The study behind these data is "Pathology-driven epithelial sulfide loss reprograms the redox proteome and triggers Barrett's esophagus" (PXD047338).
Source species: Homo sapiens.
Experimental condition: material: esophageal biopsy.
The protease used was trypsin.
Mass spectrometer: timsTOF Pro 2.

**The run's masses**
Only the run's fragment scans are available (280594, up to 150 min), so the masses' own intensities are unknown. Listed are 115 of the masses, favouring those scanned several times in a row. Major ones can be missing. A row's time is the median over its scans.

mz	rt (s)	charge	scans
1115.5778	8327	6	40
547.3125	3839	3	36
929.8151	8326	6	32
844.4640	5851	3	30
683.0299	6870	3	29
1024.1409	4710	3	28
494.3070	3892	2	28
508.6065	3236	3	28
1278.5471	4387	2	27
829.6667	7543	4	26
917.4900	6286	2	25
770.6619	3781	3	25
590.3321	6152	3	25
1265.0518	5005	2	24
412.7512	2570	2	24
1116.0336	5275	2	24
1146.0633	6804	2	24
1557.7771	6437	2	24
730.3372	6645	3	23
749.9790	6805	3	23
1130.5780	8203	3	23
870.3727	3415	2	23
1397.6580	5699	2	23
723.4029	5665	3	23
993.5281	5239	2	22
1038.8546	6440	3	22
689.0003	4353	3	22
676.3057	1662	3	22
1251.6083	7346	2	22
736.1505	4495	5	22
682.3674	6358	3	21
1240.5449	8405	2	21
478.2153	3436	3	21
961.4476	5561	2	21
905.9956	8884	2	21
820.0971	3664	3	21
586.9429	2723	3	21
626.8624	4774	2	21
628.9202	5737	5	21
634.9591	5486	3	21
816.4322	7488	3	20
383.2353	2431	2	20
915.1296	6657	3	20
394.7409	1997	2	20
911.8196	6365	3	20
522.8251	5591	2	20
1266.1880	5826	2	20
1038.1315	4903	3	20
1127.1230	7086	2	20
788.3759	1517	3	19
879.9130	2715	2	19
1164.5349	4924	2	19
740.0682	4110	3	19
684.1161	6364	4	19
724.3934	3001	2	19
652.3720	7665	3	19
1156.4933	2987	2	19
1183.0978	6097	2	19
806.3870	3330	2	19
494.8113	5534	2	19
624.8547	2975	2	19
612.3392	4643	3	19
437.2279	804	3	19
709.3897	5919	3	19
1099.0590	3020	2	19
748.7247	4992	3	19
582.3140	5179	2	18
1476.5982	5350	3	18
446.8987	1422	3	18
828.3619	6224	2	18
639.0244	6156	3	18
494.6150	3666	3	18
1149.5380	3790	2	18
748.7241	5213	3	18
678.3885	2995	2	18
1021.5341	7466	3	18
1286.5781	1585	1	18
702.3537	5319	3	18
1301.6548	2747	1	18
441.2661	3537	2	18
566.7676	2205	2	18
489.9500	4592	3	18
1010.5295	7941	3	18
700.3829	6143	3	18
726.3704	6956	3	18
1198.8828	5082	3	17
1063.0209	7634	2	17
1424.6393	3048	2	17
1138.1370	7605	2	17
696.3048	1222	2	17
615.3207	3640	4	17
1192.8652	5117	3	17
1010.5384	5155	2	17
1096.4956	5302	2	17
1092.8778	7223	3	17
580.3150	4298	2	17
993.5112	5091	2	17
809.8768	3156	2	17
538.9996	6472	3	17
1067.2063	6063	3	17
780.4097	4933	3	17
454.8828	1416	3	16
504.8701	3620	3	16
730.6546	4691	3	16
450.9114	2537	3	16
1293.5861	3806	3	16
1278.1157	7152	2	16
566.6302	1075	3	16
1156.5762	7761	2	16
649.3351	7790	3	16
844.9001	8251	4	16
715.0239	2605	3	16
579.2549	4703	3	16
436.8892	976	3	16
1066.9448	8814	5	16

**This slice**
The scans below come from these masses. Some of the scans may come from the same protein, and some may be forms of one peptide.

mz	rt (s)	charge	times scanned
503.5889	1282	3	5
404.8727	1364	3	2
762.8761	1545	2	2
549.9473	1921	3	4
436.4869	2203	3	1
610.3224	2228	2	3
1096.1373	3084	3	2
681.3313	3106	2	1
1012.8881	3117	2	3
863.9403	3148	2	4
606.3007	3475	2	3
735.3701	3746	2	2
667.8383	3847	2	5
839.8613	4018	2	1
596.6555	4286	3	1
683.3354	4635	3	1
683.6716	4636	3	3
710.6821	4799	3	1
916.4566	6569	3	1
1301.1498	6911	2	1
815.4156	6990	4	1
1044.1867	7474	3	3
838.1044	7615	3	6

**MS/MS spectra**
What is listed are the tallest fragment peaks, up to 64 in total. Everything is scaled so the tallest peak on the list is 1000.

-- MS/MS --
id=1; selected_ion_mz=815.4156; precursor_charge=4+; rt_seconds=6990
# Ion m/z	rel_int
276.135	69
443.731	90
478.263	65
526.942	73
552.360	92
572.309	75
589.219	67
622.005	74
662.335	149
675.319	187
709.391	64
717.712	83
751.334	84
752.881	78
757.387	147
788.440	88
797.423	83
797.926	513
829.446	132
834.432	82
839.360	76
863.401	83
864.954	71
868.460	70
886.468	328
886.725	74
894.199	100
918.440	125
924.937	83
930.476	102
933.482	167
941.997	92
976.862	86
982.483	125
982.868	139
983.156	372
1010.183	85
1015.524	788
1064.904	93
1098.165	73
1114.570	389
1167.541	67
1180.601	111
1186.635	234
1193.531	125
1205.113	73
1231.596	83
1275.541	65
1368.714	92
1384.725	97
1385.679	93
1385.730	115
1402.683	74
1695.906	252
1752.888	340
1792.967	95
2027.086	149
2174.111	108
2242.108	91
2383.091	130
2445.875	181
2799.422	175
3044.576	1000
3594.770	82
Peptide: DVVFNYLHATAFQGTPLAQAVEGPSENVRK
Probability: 90%
Source protein: Cytochrome b-c1 complex subunit 1, mitochondrial (UQCRC1, P31930)
Fragment annotation: 829.446: y7, 886.468: y8 +G, 443.731: y8^2, 1015.524: y9 +E, 1114.570: y10 +V, 1384.725: y13 +AQA, 797.926: y15^2 +PL, 1695.906: y16 +T, 1752.888: y17 +G, 933.482: y26^3, 982.483: y27^3 +F, 3044.576: y28 +V, 1231.596: b11, 868.460: y8-18, 276.135: internal FQ, 1385.730: y13 iso1

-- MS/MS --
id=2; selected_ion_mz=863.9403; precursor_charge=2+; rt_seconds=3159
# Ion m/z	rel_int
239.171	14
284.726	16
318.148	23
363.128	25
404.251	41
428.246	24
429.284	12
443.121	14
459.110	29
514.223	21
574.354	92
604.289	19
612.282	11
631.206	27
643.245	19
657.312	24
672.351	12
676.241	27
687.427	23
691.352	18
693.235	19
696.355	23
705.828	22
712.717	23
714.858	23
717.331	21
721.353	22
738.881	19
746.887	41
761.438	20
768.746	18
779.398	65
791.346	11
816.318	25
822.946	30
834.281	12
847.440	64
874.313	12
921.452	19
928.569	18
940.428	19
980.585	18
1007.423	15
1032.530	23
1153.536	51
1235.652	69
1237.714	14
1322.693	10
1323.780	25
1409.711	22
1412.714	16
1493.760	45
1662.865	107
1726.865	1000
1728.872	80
Peptide: GLM(ox)SSGM(diox)SQLIGLKEK
Probability: 40%
Source protein: Plakophilin-1 (PKP1, Q13835), if the peptide is right
Fragment annotation: 404.251: y3 +KEK, 574.354: y5 +GL, 687.427: y6 +I, 928.569: y8 +QL, 1235.652: y11 +GM(diox)S, 1322.693: y12 +S, 1409.711: y13 +S, 318.148: b3 +GLM(ox), 1153.536: b11, 696.355: y13-18^2, 1726.865: prec

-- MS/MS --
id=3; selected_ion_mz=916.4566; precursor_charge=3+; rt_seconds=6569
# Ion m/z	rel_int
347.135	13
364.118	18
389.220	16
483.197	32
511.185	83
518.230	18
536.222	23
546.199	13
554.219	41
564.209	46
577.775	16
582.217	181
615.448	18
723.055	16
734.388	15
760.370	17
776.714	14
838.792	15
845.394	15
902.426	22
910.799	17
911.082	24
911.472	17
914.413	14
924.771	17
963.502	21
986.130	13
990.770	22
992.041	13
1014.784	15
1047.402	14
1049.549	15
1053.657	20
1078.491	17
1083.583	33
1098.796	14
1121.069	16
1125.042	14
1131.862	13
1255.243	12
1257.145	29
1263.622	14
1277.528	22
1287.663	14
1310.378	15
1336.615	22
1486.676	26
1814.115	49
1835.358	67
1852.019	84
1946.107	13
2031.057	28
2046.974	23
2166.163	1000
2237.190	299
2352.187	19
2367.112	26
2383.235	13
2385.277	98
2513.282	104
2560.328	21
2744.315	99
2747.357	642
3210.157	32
Peptide: SM(ox)EFAPSEGAGTQDAAKPLEVLLLEK
Probability: 60%
Source protein: Protein CASP (CUX1, Q13948), if the peptide is right
Fragment annotation: 1053.657: y9, 2166.163: y21, 1083.583: y21^2, 2237.190: y22 +A, 2513.282: y24 +EF, 1257.145: y24^2, 364.118: b3 +SM(ox)E, 511.185: b4 +F, 582.217: b5 +A, 564.209: b5-18, 910.799: prec-17^3, 2747.357: prec

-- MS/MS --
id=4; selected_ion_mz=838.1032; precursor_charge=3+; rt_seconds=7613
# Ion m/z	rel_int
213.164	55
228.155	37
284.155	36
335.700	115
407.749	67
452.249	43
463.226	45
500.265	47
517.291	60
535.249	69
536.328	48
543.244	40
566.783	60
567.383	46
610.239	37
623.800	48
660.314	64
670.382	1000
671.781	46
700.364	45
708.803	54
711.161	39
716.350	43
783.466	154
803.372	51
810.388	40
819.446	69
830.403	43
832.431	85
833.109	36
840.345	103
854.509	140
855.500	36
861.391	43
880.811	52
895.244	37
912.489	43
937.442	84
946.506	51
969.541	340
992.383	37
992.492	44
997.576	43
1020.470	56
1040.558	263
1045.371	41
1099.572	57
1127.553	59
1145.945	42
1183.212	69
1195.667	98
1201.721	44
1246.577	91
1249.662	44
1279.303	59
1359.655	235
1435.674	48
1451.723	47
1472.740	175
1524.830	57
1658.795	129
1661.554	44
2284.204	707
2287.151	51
Peptide: NLSSTDELKEELIADALPVLADR
Probability: 90%
Source protein: Plakophilin-1 (PKP1, Q13835)
Fragment annotation: 670.382: y6, 335.700: y6^2, 783.466: y7 +L, 854.509: y8 +A, 969.541: y9 +D, 1040.558: y10 +A, 1524.830: y14, 1099.572: y20^2, 1246.577: b11, 623.800: b11^2, 1359.655: b12 +L, 1472.740: b13 +I, 1658.795: b15 +AD, 832.431: prec-17^3, 500.265: internal ELKE

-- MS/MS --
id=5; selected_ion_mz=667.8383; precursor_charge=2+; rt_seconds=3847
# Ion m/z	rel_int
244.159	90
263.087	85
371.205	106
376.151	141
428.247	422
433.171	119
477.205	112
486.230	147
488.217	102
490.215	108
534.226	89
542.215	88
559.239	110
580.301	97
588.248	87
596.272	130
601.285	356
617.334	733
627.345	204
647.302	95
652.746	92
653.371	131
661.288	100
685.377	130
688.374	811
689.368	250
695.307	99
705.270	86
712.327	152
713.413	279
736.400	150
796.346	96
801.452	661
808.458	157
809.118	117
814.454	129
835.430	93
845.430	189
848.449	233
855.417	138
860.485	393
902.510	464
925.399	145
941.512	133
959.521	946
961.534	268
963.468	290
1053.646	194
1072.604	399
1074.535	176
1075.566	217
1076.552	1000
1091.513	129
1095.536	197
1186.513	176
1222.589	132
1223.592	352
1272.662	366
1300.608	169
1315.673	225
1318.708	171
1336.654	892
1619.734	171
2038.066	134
Peptide: N(deam)M(ox)LGTLAGANSLR
Probability: 99%
Source protein: Plakophilin-1 (PKP1, Q13835)
Fragment annotation: 617.334: y6, 688.374: y7 +A, 801.452: y8 +L, 902.510: y9 +T, 959.521: y10 +G, 1072.604: y11 +L, 376.151: b3 +N(deam)M(ox)L, 433.171: b4 +G, 534.226: b5 +T, 647.302: b6 +L, 941.512: y10-18

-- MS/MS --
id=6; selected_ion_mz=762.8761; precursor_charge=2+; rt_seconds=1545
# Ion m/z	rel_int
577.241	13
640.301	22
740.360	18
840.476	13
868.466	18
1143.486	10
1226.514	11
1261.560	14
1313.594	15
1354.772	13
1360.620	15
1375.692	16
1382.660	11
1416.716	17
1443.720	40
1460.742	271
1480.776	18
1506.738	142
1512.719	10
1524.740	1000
Peptide: QRVQEQVM(diox)M(ox)TVK
Probability: 40%
Source protein: Plakophilin-1 (PKP1, Q13835), if the peptide is right
Fragment annotation: 868.466: b7, 640.301: b10^2 +M(diox)M(ox)T, 1261.560: b10-18, 1360.620: b11-18

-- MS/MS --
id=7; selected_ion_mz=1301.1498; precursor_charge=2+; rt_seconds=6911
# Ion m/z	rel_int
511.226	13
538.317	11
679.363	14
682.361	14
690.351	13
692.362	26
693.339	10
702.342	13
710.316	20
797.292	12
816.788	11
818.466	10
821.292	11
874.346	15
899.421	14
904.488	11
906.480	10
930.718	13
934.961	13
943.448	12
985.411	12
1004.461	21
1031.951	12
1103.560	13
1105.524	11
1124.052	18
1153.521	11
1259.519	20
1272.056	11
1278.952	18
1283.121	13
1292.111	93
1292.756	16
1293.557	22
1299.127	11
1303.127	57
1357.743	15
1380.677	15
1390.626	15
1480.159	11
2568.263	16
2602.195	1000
Peptide: VPQSVVDEEDSGLQSTLEASLELR
Probability: 30%
Source protein: ATP-dependent RNA helicase DDX54 (DDX54, Q8TDD1), if the peptide is right
Fragment annotation: nothing assigned

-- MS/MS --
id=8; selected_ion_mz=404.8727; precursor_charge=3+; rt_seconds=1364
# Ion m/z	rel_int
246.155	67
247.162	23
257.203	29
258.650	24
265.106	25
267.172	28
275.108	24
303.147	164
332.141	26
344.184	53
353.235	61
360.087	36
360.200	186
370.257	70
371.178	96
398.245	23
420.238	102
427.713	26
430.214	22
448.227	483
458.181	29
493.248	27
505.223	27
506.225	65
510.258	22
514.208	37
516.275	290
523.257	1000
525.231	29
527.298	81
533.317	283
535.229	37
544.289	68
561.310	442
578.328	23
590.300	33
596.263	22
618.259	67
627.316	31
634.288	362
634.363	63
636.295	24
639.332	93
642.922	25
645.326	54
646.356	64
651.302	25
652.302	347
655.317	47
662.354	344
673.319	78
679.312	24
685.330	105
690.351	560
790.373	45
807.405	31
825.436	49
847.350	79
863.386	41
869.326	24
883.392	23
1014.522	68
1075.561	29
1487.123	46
Peptide: YRQLEYNAR
Probability: 99%
Source protein: Plakophilin-1 (PKP1, Q13835)
Fragment annotation: 246.155: y2 +AR, 360.200: y3 +N, 523.257: y4 +Y, 652.302: y5 +E, 448.227: b3 +YRQ, 561.310: b4 +L, 690.351: b5 +E, 506.225: y4-17, 634.288: y5-18, 516.275: y8-18^2, 303.147: b2-17, 430.214: b3-18, 544.289: b4-17, 673.319: b5-17, 420.238: a3, 533.317: a4, 662.354: a5, 398.245: internal RQL

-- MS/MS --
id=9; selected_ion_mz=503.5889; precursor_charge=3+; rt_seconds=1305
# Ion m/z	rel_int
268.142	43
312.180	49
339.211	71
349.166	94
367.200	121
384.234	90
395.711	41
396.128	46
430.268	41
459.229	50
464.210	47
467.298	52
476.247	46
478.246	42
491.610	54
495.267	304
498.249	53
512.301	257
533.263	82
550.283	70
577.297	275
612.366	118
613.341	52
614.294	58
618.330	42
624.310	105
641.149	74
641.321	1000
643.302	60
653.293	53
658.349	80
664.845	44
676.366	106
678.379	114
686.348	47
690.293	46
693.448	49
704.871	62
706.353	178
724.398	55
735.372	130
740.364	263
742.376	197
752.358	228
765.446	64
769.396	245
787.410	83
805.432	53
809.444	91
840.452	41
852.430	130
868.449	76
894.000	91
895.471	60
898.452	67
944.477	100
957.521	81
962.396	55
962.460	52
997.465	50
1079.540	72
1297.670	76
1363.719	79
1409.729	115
Peptide: QRVQEQVM(ox)M(ox)TVK
Probability: 90%
Source protein: Plakophilin-1 (PKP1, Q13835)
Fragment annotation: 740.364: y6, 997.465: y8 +EQ, 384.234: b3 +QRV, 512.301: b4 +Q, 769.396: b6 +EQ, 868.449: b7 +V, 476.247: y4-18, 577.297: y5-64, 676.366: y6-64, 268.142: b2-17, 495.267: b4-17, 624.310: b5-17, 752.358: b6-17

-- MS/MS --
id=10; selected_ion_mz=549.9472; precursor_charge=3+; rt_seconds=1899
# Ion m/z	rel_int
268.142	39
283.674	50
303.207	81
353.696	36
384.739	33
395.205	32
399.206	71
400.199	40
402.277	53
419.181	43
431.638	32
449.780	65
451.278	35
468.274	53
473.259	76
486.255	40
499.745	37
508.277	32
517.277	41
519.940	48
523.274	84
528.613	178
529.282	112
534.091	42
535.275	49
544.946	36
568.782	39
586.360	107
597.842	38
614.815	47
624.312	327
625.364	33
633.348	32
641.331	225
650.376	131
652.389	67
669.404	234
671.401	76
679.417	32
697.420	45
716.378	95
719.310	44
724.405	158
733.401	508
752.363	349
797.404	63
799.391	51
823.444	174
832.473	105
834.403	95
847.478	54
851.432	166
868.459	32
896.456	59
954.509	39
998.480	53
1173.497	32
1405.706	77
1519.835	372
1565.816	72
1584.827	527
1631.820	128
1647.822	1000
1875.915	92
Peptide: (pyro)-QRVQEQVM(ox)M(ox)TVKR
Probability: 99%
Source protein: Plakophilin-1 (PKP1, Q13835)
Fragment annotation: 402.277: y3 +VKR, 650.376: y5 +M(ox)T, 797.404: y6 +M(ox), 399.206: y6^2, 896.456: y7 +V, 268.142: b2 +(pyro)-QR, 624.312: b5 +VQE, 752.363: b6 +Q, 851.432: b7 +V, 998.480: b8 +M(ox), 499.745: b8^2, 633.348: y5-17, 733.401: y6-64, 832.473: y7-64, 568.782: y9-17^2, 834.403: b7-17, 823.444: a7

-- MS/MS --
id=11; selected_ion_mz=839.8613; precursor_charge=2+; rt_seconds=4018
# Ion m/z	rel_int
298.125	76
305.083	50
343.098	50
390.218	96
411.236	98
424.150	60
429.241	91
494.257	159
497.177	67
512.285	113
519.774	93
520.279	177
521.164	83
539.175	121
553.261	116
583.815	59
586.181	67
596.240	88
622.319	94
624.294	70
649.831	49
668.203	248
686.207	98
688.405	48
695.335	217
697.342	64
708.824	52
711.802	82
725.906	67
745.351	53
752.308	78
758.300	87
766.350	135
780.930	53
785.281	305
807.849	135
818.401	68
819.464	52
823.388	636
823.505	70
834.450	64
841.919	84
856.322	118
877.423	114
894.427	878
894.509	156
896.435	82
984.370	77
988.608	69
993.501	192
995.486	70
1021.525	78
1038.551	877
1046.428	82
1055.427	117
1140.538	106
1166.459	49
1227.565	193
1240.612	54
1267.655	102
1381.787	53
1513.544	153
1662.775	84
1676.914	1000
Peptide: (ac)-M(ox)DFSM(ox)VAGAAAYNEK
Probability: 99%
Source protein: Protein mono-ADP-ribosyltransferase PARP9 (PARP9, Q8IXQ6)
Fragment annotation: 553.261: y4, 624.294: y5 +A, 695.335: y6 +A, 823.388: y8 +GA, 894.427: y9 +A, 993.501: y10 +V, 1140.538: y11 +M(ox), 1227.565: y12 +S, 305.083: b2 +(ac)-M(ox)D, 539.175: b4 +FS, 686.207: b5 +M(ox), 785.281: b6 +V, 856.322: b7 +A, 984.370: b9 +GA, 1055.427: b10 +A, 521.164: b4-18, 668.203: b5-18, 424.150: a3

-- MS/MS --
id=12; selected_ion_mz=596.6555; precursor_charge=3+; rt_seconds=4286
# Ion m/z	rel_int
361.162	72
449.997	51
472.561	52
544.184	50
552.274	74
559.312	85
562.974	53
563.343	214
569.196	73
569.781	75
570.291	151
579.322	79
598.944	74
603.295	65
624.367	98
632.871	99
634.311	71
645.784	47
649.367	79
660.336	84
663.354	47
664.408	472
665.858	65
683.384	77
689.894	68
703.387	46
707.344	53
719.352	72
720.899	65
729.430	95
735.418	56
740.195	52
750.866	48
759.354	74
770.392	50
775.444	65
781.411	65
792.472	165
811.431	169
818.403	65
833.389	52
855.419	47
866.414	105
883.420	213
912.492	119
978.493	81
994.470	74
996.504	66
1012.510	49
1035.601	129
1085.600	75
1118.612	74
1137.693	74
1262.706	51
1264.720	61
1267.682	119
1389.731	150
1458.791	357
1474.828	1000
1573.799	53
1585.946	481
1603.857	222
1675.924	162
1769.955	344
Peptide: (ac)-AAEPNKTEIQTLFKR
Probability: 90%
Source protein: ADP-ribosylation factor GTPase-activating protein 2 (ARFGAP2, Q8N6H7)
Fragment annotation: 664.408: y5, 792.472: y6 +Q, 1474.828: y12, 1603.857: y13 +E, 883.420: b8, 996.504: b9 +I, 775.444: y6-17, 1118.612: y9-17, 559.312: y9-18^2, 978.493: b9-18, 855.419: a8

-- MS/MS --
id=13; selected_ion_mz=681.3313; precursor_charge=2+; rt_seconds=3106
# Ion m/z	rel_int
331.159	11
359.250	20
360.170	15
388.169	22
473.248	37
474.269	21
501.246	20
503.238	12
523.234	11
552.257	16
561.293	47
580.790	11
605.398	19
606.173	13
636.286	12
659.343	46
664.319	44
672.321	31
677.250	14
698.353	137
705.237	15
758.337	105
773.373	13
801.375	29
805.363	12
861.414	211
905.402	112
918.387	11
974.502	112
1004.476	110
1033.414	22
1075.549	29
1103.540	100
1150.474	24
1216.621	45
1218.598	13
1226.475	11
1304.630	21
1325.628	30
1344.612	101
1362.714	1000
Peptide: GSGWLYHSDAIR
Probability: 99%
Source protein: Plakophilin-1 (PKP1, Q13835)
Fragment annotation: 474.269: y4, 561.293: y5 +S, 698.353: y6 +H, 861.414: y7 +Y, 974.502: y8 +L, 580.790: y9^2 +W, 1304.630: y11 +SG, 388.169: b4, 501.246: b5 +L, 664.319: b6 +Y, 801.375: b7 +H, 473.248: a5, 773.373: a7, 672.321: prec-18^2
Probable second peptide in the scan: RTAAENDFVVLK, charge 2, m/z 681.87; its peaks: 605.398: y5, 758.337: b7, 905.402: b8, 1004.476: b9, 1103.540: b10, 1216.621: b11

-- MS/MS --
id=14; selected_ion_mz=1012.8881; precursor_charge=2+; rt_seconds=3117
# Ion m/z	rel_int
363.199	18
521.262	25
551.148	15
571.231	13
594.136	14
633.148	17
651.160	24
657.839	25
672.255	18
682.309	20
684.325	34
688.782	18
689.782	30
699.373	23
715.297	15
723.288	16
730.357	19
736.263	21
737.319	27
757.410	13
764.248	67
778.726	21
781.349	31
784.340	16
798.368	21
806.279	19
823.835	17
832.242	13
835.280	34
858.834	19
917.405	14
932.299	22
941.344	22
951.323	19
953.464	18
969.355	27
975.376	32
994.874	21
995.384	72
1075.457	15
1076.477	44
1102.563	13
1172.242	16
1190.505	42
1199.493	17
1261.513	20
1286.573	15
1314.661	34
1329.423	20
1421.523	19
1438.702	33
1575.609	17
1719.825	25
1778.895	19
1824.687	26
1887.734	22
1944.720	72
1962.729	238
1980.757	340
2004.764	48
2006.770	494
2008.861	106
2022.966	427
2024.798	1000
Peptide: GSM(ox)YDGLADNYNYGTTSR with an aluminium ion in place of three protons (+23.958 Da); the site is not settled
Probability: 40%
Source protein: Plakophilin-1 (PKP1, Q13835), if the peptide is right
Fragment annotation: 363.199: y3 +TSR, 521.262: y5 +GT, 684.325: y6 +Y, 798.368: y7 +N, 1075.457: y9 +NY, 1190.505: y10 +D, 1261.513: y11 +A, 594.136: b5, 651.160: b6 +G, 764.248: b7 +L, 835.280: b8 +A, 781.349: y7-17, 858.834: y15-17^2, 975.376: y17-18^2, 633.148: b6-18, 932.299: b9-18

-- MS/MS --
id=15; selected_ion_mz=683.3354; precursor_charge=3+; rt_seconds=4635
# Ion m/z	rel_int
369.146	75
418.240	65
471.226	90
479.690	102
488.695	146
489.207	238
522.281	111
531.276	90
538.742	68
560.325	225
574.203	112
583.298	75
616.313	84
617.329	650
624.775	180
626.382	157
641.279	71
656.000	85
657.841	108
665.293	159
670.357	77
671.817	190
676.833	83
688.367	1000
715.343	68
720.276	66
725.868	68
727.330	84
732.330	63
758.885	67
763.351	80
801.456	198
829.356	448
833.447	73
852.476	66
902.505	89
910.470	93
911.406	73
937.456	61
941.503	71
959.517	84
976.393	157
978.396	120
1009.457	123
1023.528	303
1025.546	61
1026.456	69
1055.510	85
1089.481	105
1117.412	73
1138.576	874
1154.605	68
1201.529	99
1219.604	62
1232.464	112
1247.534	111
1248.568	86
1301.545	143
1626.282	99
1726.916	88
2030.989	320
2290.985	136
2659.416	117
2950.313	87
Against scan 5, this peptide measures about 713.32 Da heavier. The peaks in common include scan 5's y6, y7, y8, y9 and y10. Moved by the same mass: scan 5's b3 to 1089.481 (b9 here), b5 to 1247.534 (b11 here).
Peptide: (pyro)-QQGFDRNM(ox)LGTLAGANSLR
Probability: 99%
Source protein: Plakophilin-1 (PKP1, Q13835)
Fragment annotation: 560.325: y5, 617.329: y6 +G, 688.367: y7 +A, 801.456: y8 +L, 902.505: y9 +T, 959.517: y10 +G, 829.356: b7, 976.393: b8 +M(ox), 488.695: b8^2, 1089.481: b9 +L, 1247.534: b11 +GT, 937.456: b18^2, 670.357: y7-18, 941.503: y10-18, 479.690: b8-18^2, 671.817: b12-18^2

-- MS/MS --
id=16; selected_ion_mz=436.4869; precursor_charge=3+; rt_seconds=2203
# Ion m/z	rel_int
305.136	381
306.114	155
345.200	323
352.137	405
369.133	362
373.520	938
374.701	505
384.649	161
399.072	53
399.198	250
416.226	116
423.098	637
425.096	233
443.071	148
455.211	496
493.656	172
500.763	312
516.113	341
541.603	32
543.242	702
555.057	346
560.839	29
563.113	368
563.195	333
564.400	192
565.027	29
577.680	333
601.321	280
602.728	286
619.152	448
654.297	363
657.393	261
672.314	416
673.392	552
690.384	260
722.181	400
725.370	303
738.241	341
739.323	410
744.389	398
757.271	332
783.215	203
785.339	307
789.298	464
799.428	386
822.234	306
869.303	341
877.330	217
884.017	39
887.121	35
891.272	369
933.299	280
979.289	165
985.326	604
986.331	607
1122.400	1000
Peptide: unknown

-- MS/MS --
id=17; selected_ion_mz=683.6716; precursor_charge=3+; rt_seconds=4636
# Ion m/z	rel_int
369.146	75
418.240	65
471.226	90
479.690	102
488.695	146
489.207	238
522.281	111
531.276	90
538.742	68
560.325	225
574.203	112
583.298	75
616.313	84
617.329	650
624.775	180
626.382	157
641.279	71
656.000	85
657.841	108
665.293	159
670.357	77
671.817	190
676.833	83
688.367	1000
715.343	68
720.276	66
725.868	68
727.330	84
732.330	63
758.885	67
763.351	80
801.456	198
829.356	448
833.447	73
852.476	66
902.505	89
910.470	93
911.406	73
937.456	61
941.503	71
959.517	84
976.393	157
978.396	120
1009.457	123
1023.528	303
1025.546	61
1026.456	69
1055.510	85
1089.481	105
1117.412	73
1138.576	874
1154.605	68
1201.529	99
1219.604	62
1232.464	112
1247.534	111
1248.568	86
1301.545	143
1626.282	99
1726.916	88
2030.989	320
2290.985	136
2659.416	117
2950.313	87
Compared with scan 15, the neutral mass is about 1.01 Da heavier. Shared peaks include scan 15's y5, y6, y7, y8, y9 and y10. Moved by the same mass, divided by the ion's charge: that scan's b8^2 to 489.207, b11 to 1248.568.
Peptide: QQGFDRNMLGTLAGANSLR
Probability: 90%
Source protein: Plakophilin-1 (PKP1, Q13835)
Fragment annotation: 560.325: y5, 617.329: y6 +G, 688.367: y7 +A, 801.456: y8 +L, 902.505: y9 +T, 959.517: y10 +G, 732.330: b6, 489.207: b8^2 +NM, 1248.568: b11 +LGT, 624.775: b11^2, 670.357: y7-18, 941.503: y10-18, 829.356: b7-17

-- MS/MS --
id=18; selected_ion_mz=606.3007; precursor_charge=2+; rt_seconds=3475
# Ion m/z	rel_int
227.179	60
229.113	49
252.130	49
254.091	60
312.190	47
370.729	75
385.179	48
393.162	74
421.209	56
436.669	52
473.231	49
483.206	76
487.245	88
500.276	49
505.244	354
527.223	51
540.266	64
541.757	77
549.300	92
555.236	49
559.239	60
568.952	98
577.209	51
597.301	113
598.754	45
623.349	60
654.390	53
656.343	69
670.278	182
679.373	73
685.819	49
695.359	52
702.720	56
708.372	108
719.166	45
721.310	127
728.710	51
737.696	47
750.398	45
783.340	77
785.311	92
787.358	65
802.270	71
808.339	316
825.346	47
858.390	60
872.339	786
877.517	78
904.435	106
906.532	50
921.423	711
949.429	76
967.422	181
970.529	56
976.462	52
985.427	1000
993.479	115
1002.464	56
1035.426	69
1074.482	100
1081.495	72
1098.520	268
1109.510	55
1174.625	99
Peptide: LLLSDM(ox)W(ox)SSK
Probability: 60%
Source protein: Plakophilin-1 (PKP1, Q13835), if the peptide is right
Fragment annotation: 670.278: y5, 785.311: y6 +D, 393.162: y6^2, 872.339: y7 +S, 436.669: y7^2, 985.427: y8 +L, 1098.520: y9 +L, 227.179: b2 +LL, 505.244: y4-18, 721.310: y6-64, 921.423: y8-64, 967.422: y8-18, 1081.495: y9-17, 597.301: prec-18^2

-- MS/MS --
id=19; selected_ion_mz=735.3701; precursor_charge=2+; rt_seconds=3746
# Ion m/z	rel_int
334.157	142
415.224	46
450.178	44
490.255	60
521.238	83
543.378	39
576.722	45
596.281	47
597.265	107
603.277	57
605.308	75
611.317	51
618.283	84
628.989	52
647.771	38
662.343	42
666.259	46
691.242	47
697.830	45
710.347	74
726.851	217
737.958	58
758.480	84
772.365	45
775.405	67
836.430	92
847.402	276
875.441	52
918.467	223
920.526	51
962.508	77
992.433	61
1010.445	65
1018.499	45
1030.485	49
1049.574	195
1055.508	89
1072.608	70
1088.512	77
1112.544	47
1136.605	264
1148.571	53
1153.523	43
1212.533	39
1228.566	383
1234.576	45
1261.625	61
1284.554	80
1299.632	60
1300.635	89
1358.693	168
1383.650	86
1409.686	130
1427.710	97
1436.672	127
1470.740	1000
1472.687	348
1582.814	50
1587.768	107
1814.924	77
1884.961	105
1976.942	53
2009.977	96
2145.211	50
Peptide: GLM(diox)SSGM(ox)SQLIGLK
Probability: 40%
Source protein: Plakophilin-1 (PKP1, Q13835), if the peptide is right
Fragment annotation: 543.378: y5, 758.480: y7 +SQ, 1049.574: y10 +SGM(ox), 1136.605: y11 +S, 1299.632: y12 +M(diox), 1153.523: b11, 1072.608: y11-64, 726.851: prec-17^2, 1300.635: y12 iso1

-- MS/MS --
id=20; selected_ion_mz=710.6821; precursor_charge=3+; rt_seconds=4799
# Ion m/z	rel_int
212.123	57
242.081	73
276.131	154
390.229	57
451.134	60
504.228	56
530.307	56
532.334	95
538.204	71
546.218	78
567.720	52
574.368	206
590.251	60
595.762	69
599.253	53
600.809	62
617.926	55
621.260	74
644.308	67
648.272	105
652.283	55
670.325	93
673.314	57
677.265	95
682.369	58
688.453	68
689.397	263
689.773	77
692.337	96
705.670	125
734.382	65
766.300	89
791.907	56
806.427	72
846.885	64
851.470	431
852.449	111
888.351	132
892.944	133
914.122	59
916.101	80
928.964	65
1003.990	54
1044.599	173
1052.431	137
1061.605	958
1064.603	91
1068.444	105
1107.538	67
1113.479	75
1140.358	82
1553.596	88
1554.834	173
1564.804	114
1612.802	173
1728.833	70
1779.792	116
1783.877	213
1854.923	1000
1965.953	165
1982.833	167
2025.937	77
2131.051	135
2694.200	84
Peptide: FQAGN(deam)GSWGYPIYNGTLKR
Probability: 40%
Source protein: Plakophilin-1 (PKP1, Q13835), if the peptide is right
Fragment annotation: 574.368: y5, 851.470: y7 +YN, 1061.605: y9 +PI, 734.382: y12^2 +WGY, 1554.834: y13 +S, 806.427: y14^2 +G, 1783.877: y16 +GN(deam), 1854.923: y17 +A, 276.131: b2 +FQ, 1044.599: y9-17, 1965.953: y18-17, 888.351: b9-18, 1052.431: b10-17, 504.228: internal WGYP

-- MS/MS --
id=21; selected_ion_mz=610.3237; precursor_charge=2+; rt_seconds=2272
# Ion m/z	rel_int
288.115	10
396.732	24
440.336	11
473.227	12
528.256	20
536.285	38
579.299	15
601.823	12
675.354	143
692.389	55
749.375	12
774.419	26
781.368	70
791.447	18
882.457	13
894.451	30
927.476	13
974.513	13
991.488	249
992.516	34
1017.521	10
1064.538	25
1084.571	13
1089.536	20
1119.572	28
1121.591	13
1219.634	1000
Peptide: LDAEVPTRYR
Probability: 90%
Source protein: Plakophilin-1 (PKP1, Q13835)
Fragment annotation: 692.389: y5, 791.447: y6 +V, 528.256: b5, 882.457: b8 +PTR, 675.354: y5-17, 774.419: y6-17, 974.513: y8-17, 1089.536: y9-17, 601.823: prec-17^2

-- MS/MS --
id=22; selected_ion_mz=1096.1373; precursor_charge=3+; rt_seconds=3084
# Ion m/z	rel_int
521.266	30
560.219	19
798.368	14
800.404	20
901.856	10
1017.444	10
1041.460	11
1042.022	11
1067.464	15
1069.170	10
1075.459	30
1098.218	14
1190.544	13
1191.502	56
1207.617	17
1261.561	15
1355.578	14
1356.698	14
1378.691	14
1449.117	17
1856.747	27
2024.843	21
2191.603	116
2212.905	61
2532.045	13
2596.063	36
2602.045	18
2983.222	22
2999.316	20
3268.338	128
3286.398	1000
Peptide: SSQSSTLSHSNR(me)GSM(ox)YDGLADNYNYGTTSR
Probability: 30%
Source protein: Plakophilin-1 (PKP1, Q13835), if the peptide is right
Fragment annotation: 521.266: y5, 798.368: y7 +NY, 1075.459: y9 +NY, 1856.747: y16, 2596.063: y23, 1449.117: y26^2 +STL, 560.219: b6-18, 3286.398: prec

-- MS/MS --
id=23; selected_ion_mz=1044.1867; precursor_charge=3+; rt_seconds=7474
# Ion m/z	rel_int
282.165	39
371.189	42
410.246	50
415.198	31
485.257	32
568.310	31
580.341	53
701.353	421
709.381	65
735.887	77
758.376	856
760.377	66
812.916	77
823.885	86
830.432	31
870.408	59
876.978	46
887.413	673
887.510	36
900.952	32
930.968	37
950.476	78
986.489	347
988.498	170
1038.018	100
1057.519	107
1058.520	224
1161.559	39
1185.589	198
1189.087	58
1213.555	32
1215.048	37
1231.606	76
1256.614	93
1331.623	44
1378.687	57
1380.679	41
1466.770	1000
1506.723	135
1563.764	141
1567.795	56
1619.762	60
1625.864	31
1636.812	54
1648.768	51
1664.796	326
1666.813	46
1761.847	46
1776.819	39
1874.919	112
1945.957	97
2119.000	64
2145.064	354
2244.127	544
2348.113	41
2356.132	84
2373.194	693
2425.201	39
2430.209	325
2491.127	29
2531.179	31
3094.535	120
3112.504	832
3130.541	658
Compared with scan 1, this peptide measures about 128.10 Da lighter. Shared peaks include scan 1's b11. Moved by the same mass: scan 1's y7 to 701.353 (y6 here), y8 to 758.376 (y7 here), y9 to 887.413 (y8 here), y10 to 986.489 (y9 here), y13 to 1256.614 (y12 here).
Peptide: DVVFNYLHATAFQGTPLAQAVEGPSENVR
Probability: 99%
Source protein: Cytochrome b-c1 complex subunit 1, mitochondrial (UQCRC1, P31930)
Fragment annotation: 701.353: y6, 758.376: y7 +G, 887.413: y8 +E, 986.489: y9 +V, 1057.519: y10 +A, 1185.589: y11 +Q, 1256.614: y12 +A, 1466.770: y14 +PL, 1567.795: y15 +T, 812.916: y16^2 +G, 950.476: y18^2 +FQ, 988.498: b8, 1231.606: b11 +ATA, 1378.687: b12 +F, 1506.723: b13 +Q, 1563.764: b14 +G, 1664.796: b15 +T, 1761.847: b16 +P, 1874.919: b17 +L, 1945.957: b18 +A, 2145.064: b20 +QA, 2244.127: b21 +V, 2373.194: b22 +E, 2430.209: b23 +G, 870.408: y8-17, 823.885: b15-18^2, 2356.132: b22-17, 1636.812: a15, 3130.541: prec, 580.341: internal PLAQAV

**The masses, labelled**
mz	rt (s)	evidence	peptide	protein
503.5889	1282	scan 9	QRVQEQVM(ox)M(ox)TVK	PKP1
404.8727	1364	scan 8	YRQLEYNAR	PKP1
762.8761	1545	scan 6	QRVQEQVM(diox)M(ox)TVK (only a guess)	PKP1, if the peptide is right
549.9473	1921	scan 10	(pyro)-QRVQEQVM(ox)M(ox)TVKR	PKP1
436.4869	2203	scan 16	not assigned	-
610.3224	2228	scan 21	LDAEVPTRYR	PKP1
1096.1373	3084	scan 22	SSQSSTLSHSNR(me)GSM(ox)YDGLADNYNYGTTSR (only a guess)	PKP1, if the peptide is right
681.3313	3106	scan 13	GSGWLYHSDAIR	PKP1
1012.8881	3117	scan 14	GSM(ox)YDGLADNYNYGTTSR with an aluminium ion in place of three protons (+23.958 Da); the site is not settled (only a guess)	PKP1, if the peptide is right
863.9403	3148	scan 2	GLM(ox)SSGM(diox)SQLIGLKEK (only a guess)	PKP1, if the peptide is right
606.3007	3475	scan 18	LLLSDM(ox)W(ox)SSK (uncertain)	PKP1, if the peptide is right
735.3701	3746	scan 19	GLM(diox)SSGM(ox)SQLIGLK (only a guess)	PKP1, if the peptide is right
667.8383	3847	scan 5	N(deam)M(ox)LGTLAGANSLR	PKP1
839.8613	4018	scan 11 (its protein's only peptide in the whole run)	(ac)-M(ox)DFSM(ox)VAGAAAYNEK	PARP9 (rests on one peptide)
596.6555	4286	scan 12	(ac)-AAEPNKTEIQTLFKR	ARFGAP2
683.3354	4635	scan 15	(pyro)-QQGFDRNM(ox)LGTLAGANSLR	PKP1
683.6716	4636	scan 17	QQGFDRNMLGTLAGANSLR	PKP1
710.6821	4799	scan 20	FQAGN(deam)GSWGYPIYNGTLKR (only a guess)	PKP1, if the peptide is right
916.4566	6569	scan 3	SM(ox)EFAPSEGAGTQDAAKPLEVLLLEK (uncertain)	CUX1, if the peptide is right
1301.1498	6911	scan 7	VPQSVVDEEDSGLQSTLEASLELR (only a guess)	DDX54, if the peptide is right
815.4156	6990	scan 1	DVVFNYLHATAFQGTPLAQAVEGPSENVRK	UQCRC1
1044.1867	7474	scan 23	DVVFNYLHATAFQGTPLAQAVEGPSENVR	UQCRC1
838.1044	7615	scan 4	NLSSTDELKEELIADALPVLADR	PKP1

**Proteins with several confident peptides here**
- Scans 1 and 23: 2 peptides of Cytochrome b-c1 complex subunit 1, mitochondrial (UQCRC1, P31930). These scans cover residues 181-210 of its 480 residues.
- Scans 4, 5, 8, 9, 10, 13, 15, 17 and 21: 8 peptides of Plakophilin-1 (PKP1, Q13835). These scans cover residues 39-51, 356-378, 486-502, 539-550 and 723-741 of its 747 residues. Scans 2, 6, 14, 18, 19, 20 and 22 may belong here too.